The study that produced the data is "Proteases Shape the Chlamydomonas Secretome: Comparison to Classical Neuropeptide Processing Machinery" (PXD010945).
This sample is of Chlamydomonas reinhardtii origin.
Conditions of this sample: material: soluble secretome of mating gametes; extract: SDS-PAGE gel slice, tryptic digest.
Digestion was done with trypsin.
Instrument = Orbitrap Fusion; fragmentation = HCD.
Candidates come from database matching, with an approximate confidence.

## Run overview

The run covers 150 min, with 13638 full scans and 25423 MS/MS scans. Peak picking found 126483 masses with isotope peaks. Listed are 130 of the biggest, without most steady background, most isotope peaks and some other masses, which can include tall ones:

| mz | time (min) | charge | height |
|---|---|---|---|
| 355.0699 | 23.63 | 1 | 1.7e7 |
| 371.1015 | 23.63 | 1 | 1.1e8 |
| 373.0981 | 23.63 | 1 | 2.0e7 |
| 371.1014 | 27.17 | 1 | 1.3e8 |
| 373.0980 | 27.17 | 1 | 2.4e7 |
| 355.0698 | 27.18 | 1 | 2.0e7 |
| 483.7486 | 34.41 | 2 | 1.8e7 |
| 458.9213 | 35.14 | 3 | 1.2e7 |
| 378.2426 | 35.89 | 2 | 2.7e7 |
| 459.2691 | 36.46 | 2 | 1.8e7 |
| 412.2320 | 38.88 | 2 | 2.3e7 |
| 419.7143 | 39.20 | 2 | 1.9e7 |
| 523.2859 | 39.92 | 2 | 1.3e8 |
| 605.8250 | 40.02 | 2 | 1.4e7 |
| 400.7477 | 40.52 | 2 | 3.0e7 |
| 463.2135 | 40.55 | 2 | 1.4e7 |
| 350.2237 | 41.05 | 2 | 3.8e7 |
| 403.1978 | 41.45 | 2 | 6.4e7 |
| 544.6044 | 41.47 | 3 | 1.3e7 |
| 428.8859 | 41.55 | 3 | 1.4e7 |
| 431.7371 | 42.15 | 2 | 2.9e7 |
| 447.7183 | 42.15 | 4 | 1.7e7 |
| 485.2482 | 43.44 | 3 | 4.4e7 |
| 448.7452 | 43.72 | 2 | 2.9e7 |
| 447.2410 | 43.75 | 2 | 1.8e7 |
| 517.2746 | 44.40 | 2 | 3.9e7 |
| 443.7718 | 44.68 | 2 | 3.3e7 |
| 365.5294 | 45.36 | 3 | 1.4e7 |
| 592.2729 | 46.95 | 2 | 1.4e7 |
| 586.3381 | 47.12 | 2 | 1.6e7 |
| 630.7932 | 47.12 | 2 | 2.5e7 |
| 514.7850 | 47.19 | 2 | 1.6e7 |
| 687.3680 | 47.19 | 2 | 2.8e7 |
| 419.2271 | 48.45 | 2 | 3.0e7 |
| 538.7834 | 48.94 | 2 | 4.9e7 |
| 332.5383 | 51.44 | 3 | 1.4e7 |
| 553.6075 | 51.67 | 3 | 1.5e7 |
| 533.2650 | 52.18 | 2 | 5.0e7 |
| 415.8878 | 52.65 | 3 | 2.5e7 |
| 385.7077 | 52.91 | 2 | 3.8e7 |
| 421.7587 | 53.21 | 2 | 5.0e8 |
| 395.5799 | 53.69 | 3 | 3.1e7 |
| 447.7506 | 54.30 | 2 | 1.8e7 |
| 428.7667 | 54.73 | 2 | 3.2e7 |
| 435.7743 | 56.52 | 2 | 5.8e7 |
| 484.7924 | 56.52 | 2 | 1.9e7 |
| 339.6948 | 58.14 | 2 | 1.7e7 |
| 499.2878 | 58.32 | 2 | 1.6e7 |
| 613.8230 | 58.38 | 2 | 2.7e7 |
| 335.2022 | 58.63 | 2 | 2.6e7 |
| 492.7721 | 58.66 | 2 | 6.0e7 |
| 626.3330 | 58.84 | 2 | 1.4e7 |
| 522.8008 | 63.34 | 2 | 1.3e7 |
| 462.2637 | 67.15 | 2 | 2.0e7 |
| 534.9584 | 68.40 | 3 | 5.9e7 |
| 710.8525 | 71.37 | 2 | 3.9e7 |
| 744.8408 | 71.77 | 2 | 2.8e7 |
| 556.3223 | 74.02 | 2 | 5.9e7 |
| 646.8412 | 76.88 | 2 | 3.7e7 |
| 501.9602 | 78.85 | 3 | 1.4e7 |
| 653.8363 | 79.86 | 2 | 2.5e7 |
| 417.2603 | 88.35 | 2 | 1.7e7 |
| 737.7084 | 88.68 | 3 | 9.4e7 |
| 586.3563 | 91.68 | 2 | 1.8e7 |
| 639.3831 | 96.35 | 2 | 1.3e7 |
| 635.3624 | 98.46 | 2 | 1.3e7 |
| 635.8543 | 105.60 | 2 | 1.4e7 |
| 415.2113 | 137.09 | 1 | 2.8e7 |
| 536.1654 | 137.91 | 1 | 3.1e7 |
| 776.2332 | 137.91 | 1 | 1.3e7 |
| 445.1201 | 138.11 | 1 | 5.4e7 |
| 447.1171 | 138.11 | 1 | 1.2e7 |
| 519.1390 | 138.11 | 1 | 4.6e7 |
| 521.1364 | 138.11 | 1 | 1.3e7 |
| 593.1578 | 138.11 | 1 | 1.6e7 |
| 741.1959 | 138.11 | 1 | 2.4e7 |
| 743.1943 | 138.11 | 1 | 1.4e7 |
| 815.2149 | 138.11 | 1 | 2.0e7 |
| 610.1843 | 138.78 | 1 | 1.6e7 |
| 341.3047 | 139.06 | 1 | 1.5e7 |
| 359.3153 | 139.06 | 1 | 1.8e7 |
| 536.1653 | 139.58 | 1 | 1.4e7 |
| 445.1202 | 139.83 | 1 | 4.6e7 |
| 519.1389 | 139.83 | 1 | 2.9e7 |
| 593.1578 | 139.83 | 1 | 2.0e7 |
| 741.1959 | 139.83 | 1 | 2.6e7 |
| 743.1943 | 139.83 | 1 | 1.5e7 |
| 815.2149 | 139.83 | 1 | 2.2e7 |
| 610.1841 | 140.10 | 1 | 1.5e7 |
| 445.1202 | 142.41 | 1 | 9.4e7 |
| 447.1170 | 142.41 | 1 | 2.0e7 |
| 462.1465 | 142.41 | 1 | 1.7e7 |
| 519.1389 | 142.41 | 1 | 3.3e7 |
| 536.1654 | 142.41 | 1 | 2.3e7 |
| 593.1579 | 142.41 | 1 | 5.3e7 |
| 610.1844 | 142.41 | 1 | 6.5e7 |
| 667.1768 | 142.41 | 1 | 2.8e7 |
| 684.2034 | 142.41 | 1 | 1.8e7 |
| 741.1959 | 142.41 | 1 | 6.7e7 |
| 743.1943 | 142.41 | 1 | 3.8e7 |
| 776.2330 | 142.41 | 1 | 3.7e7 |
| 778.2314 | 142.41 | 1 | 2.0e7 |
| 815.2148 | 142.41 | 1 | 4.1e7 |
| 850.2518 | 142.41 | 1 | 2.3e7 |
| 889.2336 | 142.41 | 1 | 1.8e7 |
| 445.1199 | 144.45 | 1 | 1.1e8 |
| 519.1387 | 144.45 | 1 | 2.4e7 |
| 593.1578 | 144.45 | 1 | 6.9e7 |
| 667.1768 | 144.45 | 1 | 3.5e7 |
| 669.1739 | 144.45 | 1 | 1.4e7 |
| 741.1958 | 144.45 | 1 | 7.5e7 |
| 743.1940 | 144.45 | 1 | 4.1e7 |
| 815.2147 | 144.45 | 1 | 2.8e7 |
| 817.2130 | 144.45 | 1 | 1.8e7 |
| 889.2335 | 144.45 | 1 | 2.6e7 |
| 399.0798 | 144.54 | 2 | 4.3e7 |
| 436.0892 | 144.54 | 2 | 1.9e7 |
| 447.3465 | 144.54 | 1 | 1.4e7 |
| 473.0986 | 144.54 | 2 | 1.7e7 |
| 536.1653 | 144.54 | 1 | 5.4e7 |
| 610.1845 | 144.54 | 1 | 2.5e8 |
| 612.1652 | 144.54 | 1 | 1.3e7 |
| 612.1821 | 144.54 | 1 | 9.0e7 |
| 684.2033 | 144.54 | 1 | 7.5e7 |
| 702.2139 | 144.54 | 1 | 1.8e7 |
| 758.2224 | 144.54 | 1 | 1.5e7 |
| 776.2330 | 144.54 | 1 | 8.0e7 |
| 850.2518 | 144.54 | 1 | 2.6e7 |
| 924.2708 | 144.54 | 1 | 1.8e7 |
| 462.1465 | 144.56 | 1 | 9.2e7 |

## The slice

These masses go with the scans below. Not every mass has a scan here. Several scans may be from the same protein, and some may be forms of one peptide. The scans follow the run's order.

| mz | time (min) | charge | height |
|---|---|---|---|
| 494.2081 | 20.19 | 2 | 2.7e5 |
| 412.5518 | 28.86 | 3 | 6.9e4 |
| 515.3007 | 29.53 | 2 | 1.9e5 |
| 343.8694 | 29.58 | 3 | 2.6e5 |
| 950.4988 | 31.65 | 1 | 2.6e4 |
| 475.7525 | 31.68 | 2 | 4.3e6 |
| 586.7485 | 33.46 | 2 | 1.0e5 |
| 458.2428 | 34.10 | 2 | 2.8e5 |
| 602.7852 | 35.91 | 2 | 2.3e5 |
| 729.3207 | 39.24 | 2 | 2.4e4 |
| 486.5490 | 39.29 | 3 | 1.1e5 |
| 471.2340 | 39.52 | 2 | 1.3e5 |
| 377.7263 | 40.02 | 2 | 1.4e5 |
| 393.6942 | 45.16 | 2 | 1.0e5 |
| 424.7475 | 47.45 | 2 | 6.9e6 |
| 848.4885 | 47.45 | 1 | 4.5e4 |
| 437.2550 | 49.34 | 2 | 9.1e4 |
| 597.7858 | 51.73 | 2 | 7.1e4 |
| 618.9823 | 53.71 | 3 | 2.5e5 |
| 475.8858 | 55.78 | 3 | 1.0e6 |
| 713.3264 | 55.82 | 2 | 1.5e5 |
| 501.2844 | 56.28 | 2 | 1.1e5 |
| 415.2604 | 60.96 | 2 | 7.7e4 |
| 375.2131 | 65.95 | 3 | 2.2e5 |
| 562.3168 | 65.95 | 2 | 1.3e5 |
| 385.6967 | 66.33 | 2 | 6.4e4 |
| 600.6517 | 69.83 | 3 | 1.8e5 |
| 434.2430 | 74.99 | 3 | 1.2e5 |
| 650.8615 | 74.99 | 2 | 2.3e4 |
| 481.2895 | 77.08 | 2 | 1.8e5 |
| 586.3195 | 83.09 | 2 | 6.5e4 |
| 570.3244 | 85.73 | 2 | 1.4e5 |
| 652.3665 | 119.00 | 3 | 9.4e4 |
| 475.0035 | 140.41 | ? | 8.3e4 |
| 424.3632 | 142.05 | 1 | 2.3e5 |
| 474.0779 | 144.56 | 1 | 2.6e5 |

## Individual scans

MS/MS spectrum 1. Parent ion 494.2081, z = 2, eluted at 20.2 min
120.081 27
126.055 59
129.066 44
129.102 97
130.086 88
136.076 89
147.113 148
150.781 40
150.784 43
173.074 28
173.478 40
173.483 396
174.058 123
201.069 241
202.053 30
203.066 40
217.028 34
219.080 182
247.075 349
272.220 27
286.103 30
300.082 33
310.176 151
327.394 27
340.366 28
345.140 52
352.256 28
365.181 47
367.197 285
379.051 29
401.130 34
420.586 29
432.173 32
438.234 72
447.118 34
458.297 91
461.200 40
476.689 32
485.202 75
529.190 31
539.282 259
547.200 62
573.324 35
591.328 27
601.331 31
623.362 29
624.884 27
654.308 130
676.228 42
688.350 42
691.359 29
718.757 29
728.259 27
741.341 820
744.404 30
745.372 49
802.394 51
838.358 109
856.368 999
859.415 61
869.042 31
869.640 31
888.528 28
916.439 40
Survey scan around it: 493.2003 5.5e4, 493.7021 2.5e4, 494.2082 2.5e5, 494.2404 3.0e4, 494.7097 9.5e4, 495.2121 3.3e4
Peptide candidates:
* MDSDTAGYK: secure, 99%
Fragment ions:
129.07	int. AG
129.10	y1-H2O
130.09	y1-NH3
136.08	immonium Y
147.11	y1
203.07	int. DS
219.08	a2
247.08	b2
310.18	y2
345.14	int. DTAG
367.20	y3
438.23	y4
485.20	p-H2O++
539.28	y5
654.31	y6
741.34	y7
838.36	y8-H2O
856.37	y8

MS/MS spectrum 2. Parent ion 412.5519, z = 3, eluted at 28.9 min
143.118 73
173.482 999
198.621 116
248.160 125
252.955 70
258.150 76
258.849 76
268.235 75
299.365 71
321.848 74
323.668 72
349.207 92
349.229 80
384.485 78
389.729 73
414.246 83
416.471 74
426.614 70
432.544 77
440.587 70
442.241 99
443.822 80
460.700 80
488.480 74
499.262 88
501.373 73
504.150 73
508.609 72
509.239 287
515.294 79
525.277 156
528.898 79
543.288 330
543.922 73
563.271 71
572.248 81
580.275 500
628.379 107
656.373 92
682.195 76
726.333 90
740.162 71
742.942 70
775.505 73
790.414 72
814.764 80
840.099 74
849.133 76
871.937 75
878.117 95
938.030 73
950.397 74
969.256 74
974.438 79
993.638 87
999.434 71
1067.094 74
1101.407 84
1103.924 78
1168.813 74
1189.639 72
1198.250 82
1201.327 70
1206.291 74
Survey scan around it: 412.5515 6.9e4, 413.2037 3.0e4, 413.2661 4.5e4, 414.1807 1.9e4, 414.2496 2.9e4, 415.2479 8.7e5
Peptide candidates:
* ERGVTIAC(+57.02)TTK: secure, 99%
Fragment ions:
248.16	y2
349.21	y3
414.25	a4
442.24	b4
509.24	y4
515.29	a5
525.28	b5-H2O
543.29	b5
580.28	y5
628.38	a6
656.37	b6

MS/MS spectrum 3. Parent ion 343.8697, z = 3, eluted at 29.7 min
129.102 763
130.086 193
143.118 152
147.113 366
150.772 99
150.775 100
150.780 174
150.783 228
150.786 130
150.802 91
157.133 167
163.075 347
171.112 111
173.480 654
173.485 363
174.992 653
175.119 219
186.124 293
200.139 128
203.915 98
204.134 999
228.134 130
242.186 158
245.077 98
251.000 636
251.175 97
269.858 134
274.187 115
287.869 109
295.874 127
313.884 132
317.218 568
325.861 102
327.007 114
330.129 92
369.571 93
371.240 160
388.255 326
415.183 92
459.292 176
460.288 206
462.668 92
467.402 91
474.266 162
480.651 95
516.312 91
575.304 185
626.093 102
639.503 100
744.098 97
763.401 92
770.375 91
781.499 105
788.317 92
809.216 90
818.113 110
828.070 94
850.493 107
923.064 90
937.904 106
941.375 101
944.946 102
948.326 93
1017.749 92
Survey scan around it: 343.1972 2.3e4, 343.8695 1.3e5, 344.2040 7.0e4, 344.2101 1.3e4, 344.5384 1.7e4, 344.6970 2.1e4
Peptide candidates:
* LKEEAAALGK: secure, 99%
Fragment ions:
129.10	y1-H2O
130.09	y1-NH3
147.11	y1
186.12	y2-H2O
204.13	y2
242.19	b2
317.22	y3
330.13	int. EEA
388.26	y4
459.29	y5

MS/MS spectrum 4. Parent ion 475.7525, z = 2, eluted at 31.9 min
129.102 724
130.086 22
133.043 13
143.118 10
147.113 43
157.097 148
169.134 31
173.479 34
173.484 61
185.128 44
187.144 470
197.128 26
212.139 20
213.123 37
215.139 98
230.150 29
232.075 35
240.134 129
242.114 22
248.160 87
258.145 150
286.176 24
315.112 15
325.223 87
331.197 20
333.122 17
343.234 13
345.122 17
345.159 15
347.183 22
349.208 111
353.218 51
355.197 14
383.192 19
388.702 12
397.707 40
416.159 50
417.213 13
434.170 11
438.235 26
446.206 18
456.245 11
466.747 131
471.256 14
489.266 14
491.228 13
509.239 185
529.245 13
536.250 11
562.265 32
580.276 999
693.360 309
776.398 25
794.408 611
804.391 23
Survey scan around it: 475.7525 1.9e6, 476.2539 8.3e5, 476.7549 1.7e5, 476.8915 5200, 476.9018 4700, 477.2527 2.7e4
Relative to scan 2, the neutral mass is about 285.14 Da lighter. The peaks in common include scan 2's y2, y3, y4 and y5. Moved by the same mass: that scan's b4 to 157.10 (b2 here), b5 to 258.15 (b3 here).
Peptide candidates:
* GVTIAC(+57.02)TTK: secure, 99%
Fragment ions:
129.10	a2
130.09	y1-NH3
133.04	immonium C(cam)
147.11	y1
157.10	b2
185.13	int. IA
187.14	int. TI-CO
197.13	int. TI-H2O
215.14	int. TI
230.15	a3
232.08	int. AC(+57.02)
240.13	b3-H2O
248.16	y2
258.15	b3
286.18	int. TIA
315.11	int. AC(+57.02)T-H2O
331.20	y3-H2O
333.12	int. AC(+57.02)T
345.16	int. IAC(+57.02)
347.18	y6++
349.21	y3
353.22	b4-H2O
388.70	y7-H2O++
397.71	y7++
434.17	int. AC(+57.02)TT
438.24	y8-H2O++
446.21	int. TIAC(+57.02)
466.75	p-H2O++
491.23	y4-H2O
509.24	y4
562.27	y5-H2O
580.28	y5
693.36	y6
776.40	y7-H2O
794.41	y7
804.39	b8

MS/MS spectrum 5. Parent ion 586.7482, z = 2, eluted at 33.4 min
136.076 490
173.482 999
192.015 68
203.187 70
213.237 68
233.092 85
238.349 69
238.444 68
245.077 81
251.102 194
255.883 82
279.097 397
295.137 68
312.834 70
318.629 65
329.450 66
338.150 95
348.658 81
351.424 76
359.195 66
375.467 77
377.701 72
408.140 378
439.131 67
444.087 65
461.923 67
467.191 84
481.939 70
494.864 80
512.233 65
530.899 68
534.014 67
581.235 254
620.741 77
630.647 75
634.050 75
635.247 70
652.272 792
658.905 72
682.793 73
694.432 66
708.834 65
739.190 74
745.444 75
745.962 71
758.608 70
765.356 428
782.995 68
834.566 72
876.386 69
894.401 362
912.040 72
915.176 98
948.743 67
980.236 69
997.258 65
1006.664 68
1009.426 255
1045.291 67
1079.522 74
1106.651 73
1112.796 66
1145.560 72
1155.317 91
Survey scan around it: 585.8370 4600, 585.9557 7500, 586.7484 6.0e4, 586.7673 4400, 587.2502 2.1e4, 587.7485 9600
Peptide candidates:
* YDEIANEM(+31.99)R: probable, 90%
Fragment ions:
136.08	immonium Y
245.08	int. DE
251.10	a2
279.10	b2
338.15	y2
408.14	b3
467.19	y3
581.24	y4
635.25	y5-NH3
652.27	y5
765.36	y6
876.39	y7-H2O
894.40	y7
1009.43	y8

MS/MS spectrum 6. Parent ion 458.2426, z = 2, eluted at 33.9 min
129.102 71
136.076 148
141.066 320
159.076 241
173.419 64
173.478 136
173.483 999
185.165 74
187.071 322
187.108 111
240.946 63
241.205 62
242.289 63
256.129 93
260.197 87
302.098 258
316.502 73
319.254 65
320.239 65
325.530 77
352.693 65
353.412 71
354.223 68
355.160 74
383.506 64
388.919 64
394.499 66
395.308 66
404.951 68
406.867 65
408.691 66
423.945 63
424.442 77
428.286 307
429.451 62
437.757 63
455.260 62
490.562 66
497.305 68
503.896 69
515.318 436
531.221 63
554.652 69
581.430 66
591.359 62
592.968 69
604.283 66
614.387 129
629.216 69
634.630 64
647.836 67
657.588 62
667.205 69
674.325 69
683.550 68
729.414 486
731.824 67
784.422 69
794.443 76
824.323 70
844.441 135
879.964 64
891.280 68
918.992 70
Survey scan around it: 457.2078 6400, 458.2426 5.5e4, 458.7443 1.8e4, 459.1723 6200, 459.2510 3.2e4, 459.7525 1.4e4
Peptide candidates:
* ADDVSPALK: secure, 99%
Fragment ions:
129.10	y1-H2O
159.08	a2
187.07	b2
256.13	int. SPA
260.20	y2
302.10	b3
428.29	y4
497.31	y5-H2O
515.32	y5
614.39	y6
729.41	y7
844.44	y8

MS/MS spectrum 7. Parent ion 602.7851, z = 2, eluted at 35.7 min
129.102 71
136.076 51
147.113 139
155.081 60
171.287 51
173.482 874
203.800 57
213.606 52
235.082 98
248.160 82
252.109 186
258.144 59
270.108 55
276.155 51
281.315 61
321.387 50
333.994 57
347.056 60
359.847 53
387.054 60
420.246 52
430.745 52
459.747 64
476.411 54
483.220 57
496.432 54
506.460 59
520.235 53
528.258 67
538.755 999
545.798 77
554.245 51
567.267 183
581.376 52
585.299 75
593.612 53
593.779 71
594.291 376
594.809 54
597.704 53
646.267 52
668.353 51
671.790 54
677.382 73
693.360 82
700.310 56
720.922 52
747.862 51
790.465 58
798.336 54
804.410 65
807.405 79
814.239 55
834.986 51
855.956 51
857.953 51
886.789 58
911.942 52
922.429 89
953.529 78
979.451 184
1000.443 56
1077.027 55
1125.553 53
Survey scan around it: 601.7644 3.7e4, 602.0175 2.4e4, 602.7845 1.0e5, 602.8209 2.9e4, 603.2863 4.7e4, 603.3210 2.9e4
Peptide candidates:
* AGPGDNVGM(+31.99)NIK: probable, 85%
Fragment ions:
129.10	y1-H2O
147.11	y1
270.11	int. PGD
483.22	int. PGDNV
538.76	y10++
567.27	y11++
593.78	p-H2O++
594.29	y5
693.36	y6
807.41	y7
922.43	y8
979.45	y9

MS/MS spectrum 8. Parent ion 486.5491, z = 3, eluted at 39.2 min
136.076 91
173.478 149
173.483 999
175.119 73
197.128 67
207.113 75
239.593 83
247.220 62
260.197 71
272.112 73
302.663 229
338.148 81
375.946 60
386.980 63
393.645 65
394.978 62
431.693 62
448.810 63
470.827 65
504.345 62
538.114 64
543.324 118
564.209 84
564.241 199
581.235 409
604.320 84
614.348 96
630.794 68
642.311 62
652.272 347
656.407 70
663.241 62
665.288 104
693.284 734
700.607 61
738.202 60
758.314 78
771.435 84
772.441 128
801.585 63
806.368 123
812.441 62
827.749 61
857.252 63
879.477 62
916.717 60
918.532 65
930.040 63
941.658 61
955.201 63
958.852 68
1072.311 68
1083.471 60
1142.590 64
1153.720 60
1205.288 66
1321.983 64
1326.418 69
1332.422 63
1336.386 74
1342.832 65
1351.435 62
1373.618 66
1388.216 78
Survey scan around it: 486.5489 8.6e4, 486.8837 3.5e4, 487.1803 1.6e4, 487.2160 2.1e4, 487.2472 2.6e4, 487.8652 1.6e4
Relative to scan 5, the neutral mass is about 285.14 Da heavier. Shared peaks include that scan's y2, y4 and y5. Shifted by that mass: scan 5's b2 to 564.24 (b4 here), b3 to 693.28 (b5 here).
Peptide candidates:
* ERYDEIANEM(+31.99)R: probable, 90%
Fragment ions:
136.08	immonium Y
175.12	y1
338.15	y2
564.21	y4-NH3
564.24	b4
581.24	y4
652.27	y5
665.29	a5
693.28	b5
806.37	b6

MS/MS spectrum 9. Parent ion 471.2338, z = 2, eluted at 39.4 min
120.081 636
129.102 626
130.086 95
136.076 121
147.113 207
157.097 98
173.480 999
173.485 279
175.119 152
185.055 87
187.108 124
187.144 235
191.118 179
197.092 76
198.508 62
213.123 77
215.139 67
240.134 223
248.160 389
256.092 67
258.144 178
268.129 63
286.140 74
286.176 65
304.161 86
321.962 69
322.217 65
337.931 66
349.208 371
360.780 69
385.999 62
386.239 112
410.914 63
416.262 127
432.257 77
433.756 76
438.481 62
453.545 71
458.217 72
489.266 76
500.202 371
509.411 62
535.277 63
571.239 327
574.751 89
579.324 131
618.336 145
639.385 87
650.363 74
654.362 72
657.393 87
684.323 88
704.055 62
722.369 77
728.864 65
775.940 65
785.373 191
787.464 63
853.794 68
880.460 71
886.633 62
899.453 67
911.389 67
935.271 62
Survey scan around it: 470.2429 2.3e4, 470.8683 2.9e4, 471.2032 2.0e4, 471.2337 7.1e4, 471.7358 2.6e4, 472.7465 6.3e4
Relative to scan 4, the neutral mass is about 9.04 Da lighter. Shared peaks include that scan's b2, b3, y1, y2 and y3. Moved by the same mass: scan 4's y4 to 500.20, y5 to 571.24, y6 to 684.32, y7 to 785.37.
Peptide candidates:
* GVTIAC(+47.98)TTK: probable, 90%
Fragment ions:
129.10	a2
130.09	y1-NH3
147.11	y1
157.10	b2
240.13	b3-H2O
248.16	y2
258.14	b3
286.18	int. TIA
349.21	y3
500.20	y4
571.24	y5
684.32	y6
785.37	y7

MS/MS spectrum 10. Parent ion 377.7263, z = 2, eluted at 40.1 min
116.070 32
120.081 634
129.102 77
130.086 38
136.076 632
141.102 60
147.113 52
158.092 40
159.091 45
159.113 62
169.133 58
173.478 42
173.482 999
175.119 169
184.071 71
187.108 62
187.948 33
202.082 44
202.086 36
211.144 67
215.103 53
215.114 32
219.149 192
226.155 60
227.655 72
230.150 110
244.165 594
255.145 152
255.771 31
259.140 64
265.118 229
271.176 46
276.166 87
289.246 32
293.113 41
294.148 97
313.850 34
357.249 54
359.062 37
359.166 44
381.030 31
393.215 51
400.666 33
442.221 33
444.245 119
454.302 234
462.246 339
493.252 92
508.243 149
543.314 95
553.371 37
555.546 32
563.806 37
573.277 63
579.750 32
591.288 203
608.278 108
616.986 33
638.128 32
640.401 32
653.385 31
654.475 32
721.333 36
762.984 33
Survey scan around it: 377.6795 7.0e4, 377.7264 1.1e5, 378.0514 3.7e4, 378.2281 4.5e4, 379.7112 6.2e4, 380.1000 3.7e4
Peptide candidates:
* GGSVPLPK: secure, 99%
Fragment ions:
129.10	y1-H2O
130.09	y1-NH3
147.11	y1
184.07	b3-H2O
202.08	b3
226.16	y2-H2O
227.66	y4++
244.17	y2
357.25	y3
454.30	y4
553.37	y5
640.40	y6

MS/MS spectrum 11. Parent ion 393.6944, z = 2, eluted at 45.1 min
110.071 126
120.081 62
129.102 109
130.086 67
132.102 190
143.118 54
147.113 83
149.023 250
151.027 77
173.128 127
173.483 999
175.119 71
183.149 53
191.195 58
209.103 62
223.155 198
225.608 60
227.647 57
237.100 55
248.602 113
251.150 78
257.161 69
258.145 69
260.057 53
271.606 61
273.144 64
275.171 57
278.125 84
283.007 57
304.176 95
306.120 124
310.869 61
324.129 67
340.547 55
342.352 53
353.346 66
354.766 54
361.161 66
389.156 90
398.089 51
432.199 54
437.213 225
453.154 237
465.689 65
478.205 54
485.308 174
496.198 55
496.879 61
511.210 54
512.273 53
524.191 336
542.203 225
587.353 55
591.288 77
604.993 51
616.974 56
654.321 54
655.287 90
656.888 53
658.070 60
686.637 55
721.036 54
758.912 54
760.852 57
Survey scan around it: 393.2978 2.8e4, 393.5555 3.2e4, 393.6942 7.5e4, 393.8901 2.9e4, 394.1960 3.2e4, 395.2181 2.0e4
Peptide candidates:
* EGHM(+15.99)ALL: probable, 85%
Fragment ions:
110.07	immonium H
132.10	y1
271.61	b5++
306.12	b3-H2O
324.13	b3
453.15	b4-H2O
478.21	b5-CH4SO
524.19	b5-H2O
542.20	b5
591.29	b6-CH4SO
655.29	b6

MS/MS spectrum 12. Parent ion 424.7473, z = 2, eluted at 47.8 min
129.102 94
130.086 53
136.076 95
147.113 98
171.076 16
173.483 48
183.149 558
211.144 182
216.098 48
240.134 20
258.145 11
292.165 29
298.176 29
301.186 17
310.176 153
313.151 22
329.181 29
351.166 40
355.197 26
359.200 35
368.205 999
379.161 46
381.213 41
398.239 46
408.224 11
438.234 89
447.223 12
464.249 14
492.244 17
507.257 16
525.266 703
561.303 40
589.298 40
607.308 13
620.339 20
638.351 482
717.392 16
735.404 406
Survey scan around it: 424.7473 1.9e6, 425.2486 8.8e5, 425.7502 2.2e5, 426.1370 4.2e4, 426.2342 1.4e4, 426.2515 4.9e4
Peptide candidates:
* LPISGAYK: secure, 99%
Fragment ions:
129.10	y1-H2O
130.09	y1-NH3
136.08	immonium Y
147.11	y1
183.15	a2
211.14	b2
216.10	int. SGA
240.13	int. ISG-H2O
258.15	int. ISG
292.17	y2-H2O
298.18	int. PIS
310.18	y2
329.18	int. ISGA
355.20	int. PISG
359.20	y7-H2O++
368.21	y7++
379.16	int. SGAY
381.21	y3
438.23	y4
507.26	y5-H2O
525.27	y5
589.30	int. PISGAY
620.34	y6-H2O
638.35	y6
717.39	y7-H2O
735.40	y7

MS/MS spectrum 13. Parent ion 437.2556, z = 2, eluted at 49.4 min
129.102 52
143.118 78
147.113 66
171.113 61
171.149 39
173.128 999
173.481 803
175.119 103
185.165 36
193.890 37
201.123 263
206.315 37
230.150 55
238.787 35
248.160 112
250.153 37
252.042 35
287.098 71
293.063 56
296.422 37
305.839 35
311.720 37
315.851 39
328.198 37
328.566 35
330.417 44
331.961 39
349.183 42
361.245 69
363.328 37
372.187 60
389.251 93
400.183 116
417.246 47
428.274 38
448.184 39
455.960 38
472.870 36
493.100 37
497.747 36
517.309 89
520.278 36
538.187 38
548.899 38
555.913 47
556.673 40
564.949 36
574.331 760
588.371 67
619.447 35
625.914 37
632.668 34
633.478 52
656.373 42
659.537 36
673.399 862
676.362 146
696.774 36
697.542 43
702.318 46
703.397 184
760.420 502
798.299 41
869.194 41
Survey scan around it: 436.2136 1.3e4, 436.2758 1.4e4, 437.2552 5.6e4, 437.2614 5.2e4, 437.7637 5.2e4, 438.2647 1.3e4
Peptide candidates:
* LGDNLITK: secure, 99%
Fragment ions:
129.10	y1-H2O
143.12	a2
147.11	y1
171.11	b2
230.15	y2-H2O
248.16	y2
361.25	y3
372.19	a4
400.18	b4
588.37	y5
703.40	y6
760.42	y7

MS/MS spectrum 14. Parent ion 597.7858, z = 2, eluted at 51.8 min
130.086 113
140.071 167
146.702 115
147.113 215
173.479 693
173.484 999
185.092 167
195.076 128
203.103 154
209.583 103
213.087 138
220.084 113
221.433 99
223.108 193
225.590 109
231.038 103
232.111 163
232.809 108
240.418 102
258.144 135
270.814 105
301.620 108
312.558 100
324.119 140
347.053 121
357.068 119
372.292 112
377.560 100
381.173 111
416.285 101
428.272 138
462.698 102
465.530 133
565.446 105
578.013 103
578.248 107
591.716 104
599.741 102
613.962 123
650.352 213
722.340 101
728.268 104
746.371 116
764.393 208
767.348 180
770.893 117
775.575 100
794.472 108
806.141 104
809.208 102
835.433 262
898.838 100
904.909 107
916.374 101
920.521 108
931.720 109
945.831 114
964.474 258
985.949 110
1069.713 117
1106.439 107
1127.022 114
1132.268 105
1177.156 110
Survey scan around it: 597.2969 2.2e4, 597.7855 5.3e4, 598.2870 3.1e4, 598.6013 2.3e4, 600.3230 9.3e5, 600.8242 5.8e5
Peptide candidates:
* ETEANNFLEK: secure, 99%
Fragment ions:
130.09	y1-NH3
147.11	y1
203.10	a2
213.09	b2-H2O
258.14	y2-H2O
650.35	y5
764.39	y6
835.43	y7
964.47	y8

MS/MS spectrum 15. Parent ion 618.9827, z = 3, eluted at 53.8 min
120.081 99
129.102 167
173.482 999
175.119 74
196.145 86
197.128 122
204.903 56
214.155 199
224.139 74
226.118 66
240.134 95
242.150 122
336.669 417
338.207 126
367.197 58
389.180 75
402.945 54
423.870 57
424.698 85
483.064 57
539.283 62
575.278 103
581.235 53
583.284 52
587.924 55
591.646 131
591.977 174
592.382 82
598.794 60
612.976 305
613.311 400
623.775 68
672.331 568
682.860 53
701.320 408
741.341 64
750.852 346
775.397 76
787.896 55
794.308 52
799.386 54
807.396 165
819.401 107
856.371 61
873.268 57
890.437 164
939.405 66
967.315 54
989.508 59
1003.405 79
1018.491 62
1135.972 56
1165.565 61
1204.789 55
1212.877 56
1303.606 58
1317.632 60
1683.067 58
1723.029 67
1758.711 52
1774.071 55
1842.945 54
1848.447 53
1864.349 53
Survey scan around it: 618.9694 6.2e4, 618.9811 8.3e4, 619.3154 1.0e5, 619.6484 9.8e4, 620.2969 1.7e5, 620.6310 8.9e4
Relative to scan 1, the neutral mass is about 867.52 Da heavier. Recurring here: that scan's y3, y5, y7 and y8.
Peptide candidates:
* QLIVGVNKM(+15.99)DSDTAGYK: probable, 95%
Fragment ions:
129.10	y1-H2O
214.16	a2
224.14	b2-H2O
242.15	b2
338.21	b3-NH3
367.20	y3
539.28	y5
592.38	b6-H2O
612.98	p-H2O+++
613.31	p-NH3+++
701.32	y13++
741.34	y7
750.85	y14++
775.40	y15-CH4SO++
807.40	y15++
856.37	y8
939.41	y9-CH4SO
1003.41	y9

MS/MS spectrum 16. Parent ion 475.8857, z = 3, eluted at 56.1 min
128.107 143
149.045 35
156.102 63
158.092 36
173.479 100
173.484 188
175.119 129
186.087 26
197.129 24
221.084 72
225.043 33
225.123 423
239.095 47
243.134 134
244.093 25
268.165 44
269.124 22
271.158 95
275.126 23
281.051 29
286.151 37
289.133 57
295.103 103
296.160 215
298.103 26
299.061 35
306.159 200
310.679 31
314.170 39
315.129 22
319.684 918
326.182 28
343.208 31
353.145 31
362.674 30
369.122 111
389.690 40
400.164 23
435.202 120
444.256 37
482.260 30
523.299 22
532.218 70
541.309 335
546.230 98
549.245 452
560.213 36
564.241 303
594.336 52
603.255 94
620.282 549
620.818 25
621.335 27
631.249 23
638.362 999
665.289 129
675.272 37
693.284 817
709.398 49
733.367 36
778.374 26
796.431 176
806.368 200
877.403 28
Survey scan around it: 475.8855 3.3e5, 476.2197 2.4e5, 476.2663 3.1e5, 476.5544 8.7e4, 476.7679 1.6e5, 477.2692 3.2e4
Against scan 8, the neutral mass is about 31.99 Da lighter. Recurring here: scan 8's b4, b5, b6 and y1. Moved by the same mass: scan 8's y2 to 306.16, y4 to 549.25, y5 to 620.28.
Peptide candidates:
* ERYDEIANEMR: secure, 99%
Fragment ions:
158.09	y1-NH3
175.12	y1
269.12	b2-NH3
275.13	y4++
286.15	b2
289.13	y2-NH3
296.16	int. EIA-H2O
306.16	y2
314.17	int. EIA
315.13	int. ANE
435.20	y3
532.22	y4-NH3
546.23	b4-H2O
549.25	y4
564.24	b4
603.26	y5-NH3
620.28	y5
665.29	a5
675.27	b5-H2O
693.28	b5
733.37	y6
778.37	a6
806.37	b6
877.40	b7

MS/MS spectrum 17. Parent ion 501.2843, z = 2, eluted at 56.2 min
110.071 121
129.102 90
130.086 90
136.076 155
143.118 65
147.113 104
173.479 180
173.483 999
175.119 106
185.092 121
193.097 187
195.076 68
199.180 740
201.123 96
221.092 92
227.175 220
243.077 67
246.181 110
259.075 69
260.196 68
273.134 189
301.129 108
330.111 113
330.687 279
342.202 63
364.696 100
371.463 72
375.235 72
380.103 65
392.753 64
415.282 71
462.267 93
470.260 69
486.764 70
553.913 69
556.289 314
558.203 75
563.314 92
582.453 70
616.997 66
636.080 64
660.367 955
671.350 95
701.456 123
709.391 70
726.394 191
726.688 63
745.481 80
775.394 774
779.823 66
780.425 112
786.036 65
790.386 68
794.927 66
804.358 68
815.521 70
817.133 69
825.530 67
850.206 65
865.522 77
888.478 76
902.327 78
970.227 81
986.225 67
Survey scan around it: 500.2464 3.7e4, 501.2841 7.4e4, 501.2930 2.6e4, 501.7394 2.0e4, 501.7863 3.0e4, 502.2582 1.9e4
Peptide candidates:
* LIDPTSVTR: secure, 99%
Fragment ions:
175.12	y1
199.18	a2
227.18	b2
330.69	y6++
342.20	b3
375.24	y3
462.27	y4
563.31	y5
660.37	y6
775.39	y7
888.48	y8

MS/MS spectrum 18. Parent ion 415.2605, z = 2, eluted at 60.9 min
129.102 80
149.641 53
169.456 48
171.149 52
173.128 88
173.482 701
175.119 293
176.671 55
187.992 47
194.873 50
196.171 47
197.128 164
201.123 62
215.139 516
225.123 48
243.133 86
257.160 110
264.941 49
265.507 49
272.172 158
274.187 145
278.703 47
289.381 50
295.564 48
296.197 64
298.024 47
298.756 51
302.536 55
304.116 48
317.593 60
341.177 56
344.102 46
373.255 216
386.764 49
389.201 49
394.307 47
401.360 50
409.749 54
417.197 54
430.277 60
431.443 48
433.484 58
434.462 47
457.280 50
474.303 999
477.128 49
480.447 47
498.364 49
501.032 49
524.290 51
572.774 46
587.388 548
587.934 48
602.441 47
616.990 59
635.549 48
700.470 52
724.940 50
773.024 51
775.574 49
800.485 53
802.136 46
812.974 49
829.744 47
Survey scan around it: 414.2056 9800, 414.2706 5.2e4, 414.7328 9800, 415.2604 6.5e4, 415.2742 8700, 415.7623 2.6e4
Peptide candidates:
* ELITVVR: secure, 99%
Fragment ions:
173.13	int. TV-CO
175.12	y1
201.12	int. TV
215.14	a2
225.12	b2-H2O
243.13	b2
257.16	y2-NH3
274.19	y2
373.26	y3
457.28	y4-NH3
474.30	y4
587.39	y5
700.47	y6

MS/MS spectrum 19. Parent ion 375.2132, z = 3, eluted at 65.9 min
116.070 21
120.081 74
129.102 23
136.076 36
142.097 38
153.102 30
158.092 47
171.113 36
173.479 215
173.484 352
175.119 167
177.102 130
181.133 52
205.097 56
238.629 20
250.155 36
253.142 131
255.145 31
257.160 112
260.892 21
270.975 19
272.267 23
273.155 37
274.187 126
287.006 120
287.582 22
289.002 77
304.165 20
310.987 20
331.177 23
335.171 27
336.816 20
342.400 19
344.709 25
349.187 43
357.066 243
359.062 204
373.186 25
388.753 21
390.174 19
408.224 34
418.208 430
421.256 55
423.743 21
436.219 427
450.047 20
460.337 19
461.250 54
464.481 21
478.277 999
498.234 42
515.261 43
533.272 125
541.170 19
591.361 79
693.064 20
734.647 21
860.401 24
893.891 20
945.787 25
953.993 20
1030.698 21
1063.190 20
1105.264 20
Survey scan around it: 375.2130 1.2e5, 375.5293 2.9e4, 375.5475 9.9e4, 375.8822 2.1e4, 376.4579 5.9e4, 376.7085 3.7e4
Peptide candidates:
* KGYSPIGFVR: secure, 99%
Fragment ions:
120.08	immonium F
136.08	immonium Y
158.09	y1-NH3
171.11	int. IG
175.12	y1
177.10	int. GF-CO
205.10	int. GF
257.16	y2-NH3
274.19	y2
304.17	int. GFV
331.18	b3-H2O
344.71	y6++
349.19	b3
408.22	a4
418.21	b4-H2O
421.26	y3
436.22	b4
461.25	y4-NH3
478.28	y4
515.26	b5-H2O
533.27	b5
591.36	y5

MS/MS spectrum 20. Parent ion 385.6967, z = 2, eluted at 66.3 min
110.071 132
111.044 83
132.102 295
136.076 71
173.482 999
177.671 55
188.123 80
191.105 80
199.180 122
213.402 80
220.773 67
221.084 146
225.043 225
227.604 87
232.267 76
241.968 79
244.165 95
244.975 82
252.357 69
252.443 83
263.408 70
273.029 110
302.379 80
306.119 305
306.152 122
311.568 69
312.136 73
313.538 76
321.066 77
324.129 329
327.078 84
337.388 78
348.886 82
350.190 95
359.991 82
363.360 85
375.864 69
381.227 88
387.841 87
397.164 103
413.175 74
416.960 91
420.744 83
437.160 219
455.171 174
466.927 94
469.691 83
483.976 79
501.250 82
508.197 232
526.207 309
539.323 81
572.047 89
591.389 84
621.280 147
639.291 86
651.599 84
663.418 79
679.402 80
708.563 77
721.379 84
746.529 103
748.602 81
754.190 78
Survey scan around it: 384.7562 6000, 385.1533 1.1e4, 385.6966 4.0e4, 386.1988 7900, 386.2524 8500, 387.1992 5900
Relative to scan 11, the neutral mass is about 16.00 Da lighter. The peaks in common include that scan's b3 and y1. Shifted by that mass: that scan's b5 to 526.21, b6 to 639.29.
Peptide candidates:
* EGHMALL: secure, 98%
Fragment ions:
110.07	immonium H
132.10	y1
306.12	b3-H2O
324.13	b3
397.16	int. GHMA
437.16	b4-H2O
455.17	b4
508.20	b5-H2O
526.21	b5
621.28	b6-H2O
639.29	b6

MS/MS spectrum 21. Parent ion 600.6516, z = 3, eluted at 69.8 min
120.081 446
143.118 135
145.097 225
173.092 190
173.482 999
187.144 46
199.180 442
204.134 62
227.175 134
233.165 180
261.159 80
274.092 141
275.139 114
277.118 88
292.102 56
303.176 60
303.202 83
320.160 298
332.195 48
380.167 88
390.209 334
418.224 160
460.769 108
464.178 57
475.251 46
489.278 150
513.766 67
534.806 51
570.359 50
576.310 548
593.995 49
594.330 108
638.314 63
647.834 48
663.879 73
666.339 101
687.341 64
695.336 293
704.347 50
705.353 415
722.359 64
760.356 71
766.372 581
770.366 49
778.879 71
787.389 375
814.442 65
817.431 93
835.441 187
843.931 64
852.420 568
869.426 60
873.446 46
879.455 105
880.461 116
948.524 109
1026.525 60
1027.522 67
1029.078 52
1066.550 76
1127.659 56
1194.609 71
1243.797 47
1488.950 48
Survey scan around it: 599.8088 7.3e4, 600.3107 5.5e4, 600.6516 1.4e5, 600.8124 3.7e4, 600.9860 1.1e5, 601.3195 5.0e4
Peptide candidates:
* LINQHQTLFESVSQR: secure, 99%
Fragment ions:
120.08	immonium F
199.18	a2
227.18	b2
233.17	int. LF-CO
261.16	int. LF
277.12	int. FE
303.18	y2
380.17	int. NQH
390.21	y3
418.22	b7++
489.28	y4
576.31	y5
666.34	y11++
687.34	y6-H2O
705.35	y6
778.88	y13-NH3++
787.39	y13++
817.43	b7-H2O
835.44	b7
843.93	y14++
852.42	y7
948.52	b8
1066.55	y9
1194.61	y10
Likely co-fragmented peptide: TAFIAGYGDVGK, charge 2, m/z 599.81; its peaks: b2 173.09, y2 204.13, y3 303.20, b3 320.16, y5 475.25, y6 638.31, y7 695.34, y8 766.37, y9 879.46, y10 1026.53

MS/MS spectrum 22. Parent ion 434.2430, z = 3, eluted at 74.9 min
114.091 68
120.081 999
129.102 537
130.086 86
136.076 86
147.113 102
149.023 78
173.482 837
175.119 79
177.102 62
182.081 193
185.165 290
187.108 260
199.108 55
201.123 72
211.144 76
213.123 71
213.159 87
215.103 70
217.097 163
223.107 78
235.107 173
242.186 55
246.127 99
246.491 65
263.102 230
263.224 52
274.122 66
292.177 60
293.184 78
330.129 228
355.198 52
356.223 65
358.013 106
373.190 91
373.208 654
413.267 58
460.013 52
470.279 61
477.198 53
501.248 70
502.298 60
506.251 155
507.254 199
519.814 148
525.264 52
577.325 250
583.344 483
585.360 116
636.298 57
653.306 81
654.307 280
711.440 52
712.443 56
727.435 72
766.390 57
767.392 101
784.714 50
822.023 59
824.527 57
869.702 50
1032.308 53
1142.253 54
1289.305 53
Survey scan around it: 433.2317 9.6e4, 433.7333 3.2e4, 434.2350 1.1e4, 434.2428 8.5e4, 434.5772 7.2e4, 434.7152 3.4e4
Peptide candidates:
* FDVDIKPLPEK: secure, 99%
Fragment ions:
120.08	immonium F
129.10	y1-H2O
130.09	y1-NH3
147.11	y1
187.11	y3++
211.14	int. PL
215.10	int. DV
235.11	a2
242.19	int. IK
263.10	b2
292.18	y5++
330.13	int. DVD
355.20	y3-H2O
356.22	y6++
373.21	y3
470.28	y8++
477.20	b4
519.81	y9++
577.33	y10++
583.34	y5
711.44	y6
824.53	y7

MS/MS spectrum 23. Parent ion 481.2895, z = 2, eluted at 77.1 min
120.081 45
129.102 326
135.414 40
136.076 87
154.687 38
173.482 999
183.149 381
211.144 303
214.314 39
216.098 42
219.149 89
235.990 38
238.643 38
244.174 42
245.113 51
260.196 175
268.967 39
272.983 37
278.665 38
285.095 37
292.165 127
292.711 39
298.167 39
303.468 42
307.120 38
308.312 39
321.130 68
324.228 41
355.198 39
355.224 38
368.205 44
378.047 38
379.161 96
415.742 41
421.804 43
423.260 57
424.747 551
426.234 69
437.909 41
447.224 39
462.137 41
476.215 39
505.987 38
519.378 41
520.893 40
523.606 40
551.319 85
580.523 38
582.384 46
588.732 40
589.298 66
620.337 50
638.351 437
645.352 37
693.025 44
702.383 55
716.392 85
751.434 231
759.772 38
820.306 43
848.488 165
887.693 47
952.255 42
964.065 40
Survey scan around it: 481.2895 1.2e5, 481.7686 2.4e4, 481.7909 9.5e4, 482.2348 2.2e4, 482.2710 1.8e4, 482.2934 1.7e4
Against scan 12, this peptide measures about 113.08 Da heavier. The peaks in common include scan 12's b2. Moved by the same mass: scan 12's y1 to 260.20 (y2 here), y2 to 423.26 (y3 here), y4 to 551.32 (y5 here), y5 to 638.35 (y6 here), y6 to 751.43 (y7 here).
Peptide candidates:
* LPISGAYKI: secure, 99%
Fragment ions:
136.08	immonium Y
183.15	a2
211.14	b2
216.10	int. SGA
260.20	y2
292.17	int. YK
324.23	b3
355.20	int. PISG
379.16	int. SGAY
415.74	b8++
423.26	y3
424.75	y8++
426.23	int. PISGA
551.32	y5
589.30	int. PISGAY
620.34	y6-H2O
638.35	y6
702.38	b7
751.43	y7
848.49	y8

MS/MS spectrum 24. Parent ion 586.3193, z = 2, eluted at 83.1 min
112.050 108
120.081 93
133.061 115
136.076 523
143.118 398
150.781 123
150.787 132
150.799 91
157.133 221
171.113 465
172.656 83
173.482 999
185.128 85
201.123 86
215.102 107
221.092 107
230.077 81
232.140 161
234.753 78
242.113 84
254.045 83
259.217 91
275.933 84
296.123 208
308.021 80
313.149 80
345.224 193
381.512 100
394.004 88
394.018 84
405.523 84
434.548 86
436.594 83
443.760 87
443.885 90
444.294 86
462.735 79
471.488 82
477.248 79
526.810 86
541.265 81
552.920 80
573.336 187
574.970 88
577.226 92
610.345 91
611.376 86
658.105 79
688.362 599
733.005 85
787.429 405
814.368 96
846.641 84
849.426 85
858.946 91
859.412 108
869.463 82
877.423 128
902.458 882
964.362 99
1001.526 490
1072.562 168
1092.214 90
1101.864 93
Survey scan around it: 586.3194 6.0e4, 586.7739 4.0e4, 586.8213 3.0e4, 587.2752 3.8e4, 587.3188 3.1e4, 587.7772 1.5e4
Peptide candidates:
* VAVDVDEVLGR: secure, 99%
Fragment ions:
143.12	a2
171.11	b2
232.14	y2
345.22	y3
444.29	y4
573.34	y5
688.36	y6
787.43	y7
902.46	y8
1001.53	y9
1072.56	y10

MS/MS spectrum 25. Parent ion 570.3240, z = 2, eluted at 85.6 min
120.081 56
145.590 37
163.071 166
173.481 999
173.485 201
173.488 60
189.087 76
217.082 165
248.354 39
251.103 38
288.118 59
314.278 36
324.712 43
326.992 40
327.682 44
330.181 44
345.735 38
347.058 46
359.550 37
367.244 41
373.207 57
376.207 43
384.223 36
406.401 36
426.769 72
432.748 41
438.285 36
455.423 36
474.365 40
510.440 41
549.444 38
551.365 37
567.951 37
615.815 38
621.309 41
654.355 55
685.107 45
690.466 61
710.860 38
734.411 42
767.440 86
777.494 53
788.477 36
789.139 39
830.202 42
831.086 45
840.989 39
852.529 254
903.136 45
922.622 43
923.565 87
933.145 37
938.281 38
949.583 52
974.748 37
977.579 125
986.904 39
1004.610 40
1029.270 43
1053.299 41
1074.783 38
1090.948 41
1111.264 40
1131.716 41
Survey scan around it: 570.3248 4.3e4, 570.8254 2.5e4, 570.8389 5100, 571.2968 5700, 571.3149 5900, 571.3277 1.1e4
Peptide candidates:
* TDAPLRLPISG: secure, 99%
Fragment ions:
163.07	y2
189.09	a2
217.08	b2
288.12	b3
327.68	b6++
367.24	int. PLR
373.21	y4
384.22	b7++
426.77	y8++
432.75	b8++
438.29	int. APLR
654.36	b6
690.47	int. PLRLPI
767.44	b7
852.53	y8
923.57	y9
949.58	a9
977.58	b9

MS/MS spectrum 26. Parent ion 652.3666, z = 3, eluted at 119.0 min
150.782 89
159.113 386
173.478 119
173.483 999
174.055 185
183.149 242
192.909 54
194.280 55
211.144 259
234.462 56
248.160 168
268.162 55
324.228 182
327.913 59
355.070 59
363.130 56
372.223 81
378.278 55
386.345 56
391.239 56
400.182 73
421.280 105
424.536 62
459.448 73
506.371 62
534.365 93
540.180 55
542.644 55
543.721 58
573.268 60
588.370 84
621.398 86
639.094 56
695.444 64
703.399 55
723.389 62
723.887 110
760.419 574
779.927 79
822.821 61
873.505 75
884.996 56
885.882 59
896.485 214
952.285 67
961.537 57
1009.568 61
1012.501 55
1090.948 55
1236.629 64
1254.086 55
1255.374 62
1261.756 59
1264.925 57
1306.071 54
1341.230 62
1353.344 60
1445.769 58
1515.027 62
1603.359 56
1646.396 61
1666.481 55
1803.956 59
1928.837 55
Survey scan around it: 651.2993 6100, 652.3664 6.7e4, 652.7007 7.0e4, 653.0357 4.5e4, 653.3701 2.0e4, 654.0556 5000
Peptide candidates:
* SVPILPISGW(+31.99)LGDNLITK: outside chance, 35%
Fragment ions:
159.11	a2
248.16	y2
324.23	int. PIL
363.13	int. SGW(+31.99)
400.18	int. LGDN
421.28	int. PILP
534.37	int. PILPI
573.27	int. PISGW(+31.99)
588.37	y5
621.40	int. PILPIS
703.40	y6
723.39	y13++
723.89	y13++ M+1
760.42	y7
779.93	y14++
873.51	y8
885.00	y16++
1445.77	y13

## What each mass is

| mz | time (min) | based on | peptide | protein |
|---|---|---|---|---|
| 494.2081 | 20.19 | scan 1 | MDSDTAGYK | Elongation factor Tu, chloroplastic (A0A2K3D3E1) |
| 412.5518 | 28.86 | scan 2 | ERGVTIAC(+57.02)TTK | Elongation factor Tu, chloroplastic (A0A2K3D3E1) |
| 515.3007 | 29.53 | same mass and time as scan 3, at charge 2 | LKEEAAALGK | Elongation factor Tu, chloroplastic (A0A2K3D3E1) |
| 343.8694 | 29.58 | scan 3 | LKEEAAALGK | Elongation factor Tu, chloroplastic (A0A2K3D3E1) |
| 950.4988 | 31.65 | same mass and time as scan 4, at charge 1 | GVTIAC(+57.02)TTK | Elongation factor Tu, chloroplastic (A0A2K3D3E1) |
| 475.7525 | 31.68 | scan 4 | GVTIAC(+57.02)TTK | Elongation factor Tu, chloroplastic (A0A2K3D3E1) |
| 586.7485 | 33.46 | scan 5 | YDEIANEM(+31.99)R | Elongation factor Tu, chloroplastic (A0A2K3D3E1) |
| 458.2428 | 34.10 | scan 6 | ADDVSPALK | Alfin N-terminal domain-containing protein (A0A2K3DJ15) |
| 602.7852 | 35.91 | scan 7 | AGPGDNVGM(+31.99)NIK | Elongation factor Tu, chloroplastic (A0A2K3D3E1) |
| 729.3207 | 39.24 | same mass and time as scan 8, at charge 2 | ERYDEIANEM(+31.99)R | Elongation factor Tu, chloroplastic (A0A2K3D3E1) |
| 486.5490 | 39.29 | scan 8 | ERYDEIANEM(+31.99)R | Elongation factor Tu, chloroplastic (A0A2K3D3E1) |
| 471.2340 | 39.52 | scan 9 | GVTIAC(+47.98)TTK | Elongation factor Tu, chloroplastic (A0A2K3D3E1) |
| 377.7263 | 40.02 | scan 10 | GGSVPLPK | HTH La-type RNA-binding domain-containing protein (A0A2K3DAI3) |
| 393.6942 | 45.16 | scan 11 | EGHM(+15.99)ALL | Alfin N-terminal domain-containing protein (A0A2K3DJ15) |
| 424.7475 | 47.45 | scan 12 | LPISGAYK | Elongation factor Tu, chloroplastic (A0A2K3D3E1) |
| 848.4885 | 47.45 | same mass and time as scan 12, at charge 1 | LPISGAYK | Elongation factor Tu, chloroplastic (A0A2K3D3E1) |
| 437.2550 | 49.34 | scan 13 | LGDNLITK | Elongation factor Tu, chloroplastic (A0A2K3D3E1) |
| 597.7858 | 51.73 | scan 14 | ETEANNFLEK | Proteasome subunit alpha type (A8IRE2) |
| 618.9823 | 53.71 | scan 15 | QLIVGVNKM(+15.99)DSDTAGYK | Elongation factor Tu, chloroplastic (A0A2K3D3E1) |
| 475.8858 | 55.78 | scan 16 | ERYDEIANEMR | Elongation factor Tu, chloroplastic (A0A2K3D3E1) |
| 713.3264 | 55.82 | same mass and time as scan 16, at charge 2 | ERYDEIANEMR | Elongation factor Tu, chloroplastic (A0A2K3D3E1) |
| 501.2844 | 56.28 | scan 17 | LIDPTSVTR | Proteasome subunit alpha type (A8IRE2) |
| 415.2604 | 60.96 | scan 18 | ELITVVR | Uncharacterized protein (A0A2K3CTM5) |
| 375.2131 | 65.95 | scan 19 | KGYSPIGFVR | Elongation factor Tu, chloroplastic (A0A2K3D3E1) |
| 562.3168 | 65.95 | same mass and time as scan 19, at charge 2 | KGYSPIGFVR | Elongation factor Tu, chloroplastic (A0A2K3D3E1) |
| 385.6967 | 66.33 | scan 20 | EGHMALL | Alfin N-terminal domain-containing protein (A0A2K3DJ15) |
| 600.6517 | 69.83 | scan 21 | LINQHQTLFESVSQR | Alfin N-terminal domain-containing protein (A0A2K3DJ15) |
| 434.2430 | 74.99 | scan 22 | FDVDIKPLPEK | RNA helicase (A8JIJ1) |
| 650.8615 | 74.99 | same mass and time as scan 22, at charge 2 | FDVDIKPLPEK | RNA helicase (A8JIJ1) |
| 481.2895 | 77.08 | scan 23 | LPISGAYKI | Elongation factor Tu, chloroplastic (A0A2K3D3E1) |
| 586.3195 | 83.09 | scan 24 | VAVDVDEVLGR | Uncharacterized protein (A0A2K3CTM5) |
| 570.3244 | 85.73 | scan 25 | TDAPLRLPISG | Elongation factor Tu, chloroplastic (A0A2K3D3E1) |
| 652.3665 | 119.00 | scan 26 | SVPILPISGW(+31.99)LGDNLITK (only a guess) | Elongation factor Tu, chloroplastic (A0A2K3D3E1), if the peptide is right |
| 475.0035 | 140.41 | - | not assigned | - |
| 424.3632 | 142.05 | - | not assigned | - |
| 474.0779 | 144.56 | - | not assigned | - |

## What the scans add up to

- Scans 1, 2, 3, 4, 5, 7, 8, 9, 12, 13, 15, 16, 19, 23 and 25: 13 peptides of Elongation factor Tu, chloroplastic (CHLRE_12g498600v5, A0A2K3D3E1). These scans cover residues 81-90, 107-117, 193-209, 211-221, 247-254, 294-308, 359-370 and 413-422 of its 502 residues. Scan 26 may belong here too.
- Scans 6, 11, 20 and 21: 3 peptides of Alfin N-terminal domain-containing protein (CHLRE_07g320950v5, A0A2K3DJ15). These scans cover residues 120-134, 175-183 and 232-238 of its 238 residues.
- Scans 14 and 17: 2 peptides of Proteasome subunit alpha type (CHLRE_17g705400v5, A8IRE2). These scans cover residues 59-67 and 171-180 of its 249 residues.
- Scans 18 and 24: 2 peptides of Uncharacterized protein (CHLRE_16g661550v5, A0A2K3CTM5). These scans cover residues 93-103 and 275-281 of its 312 residues.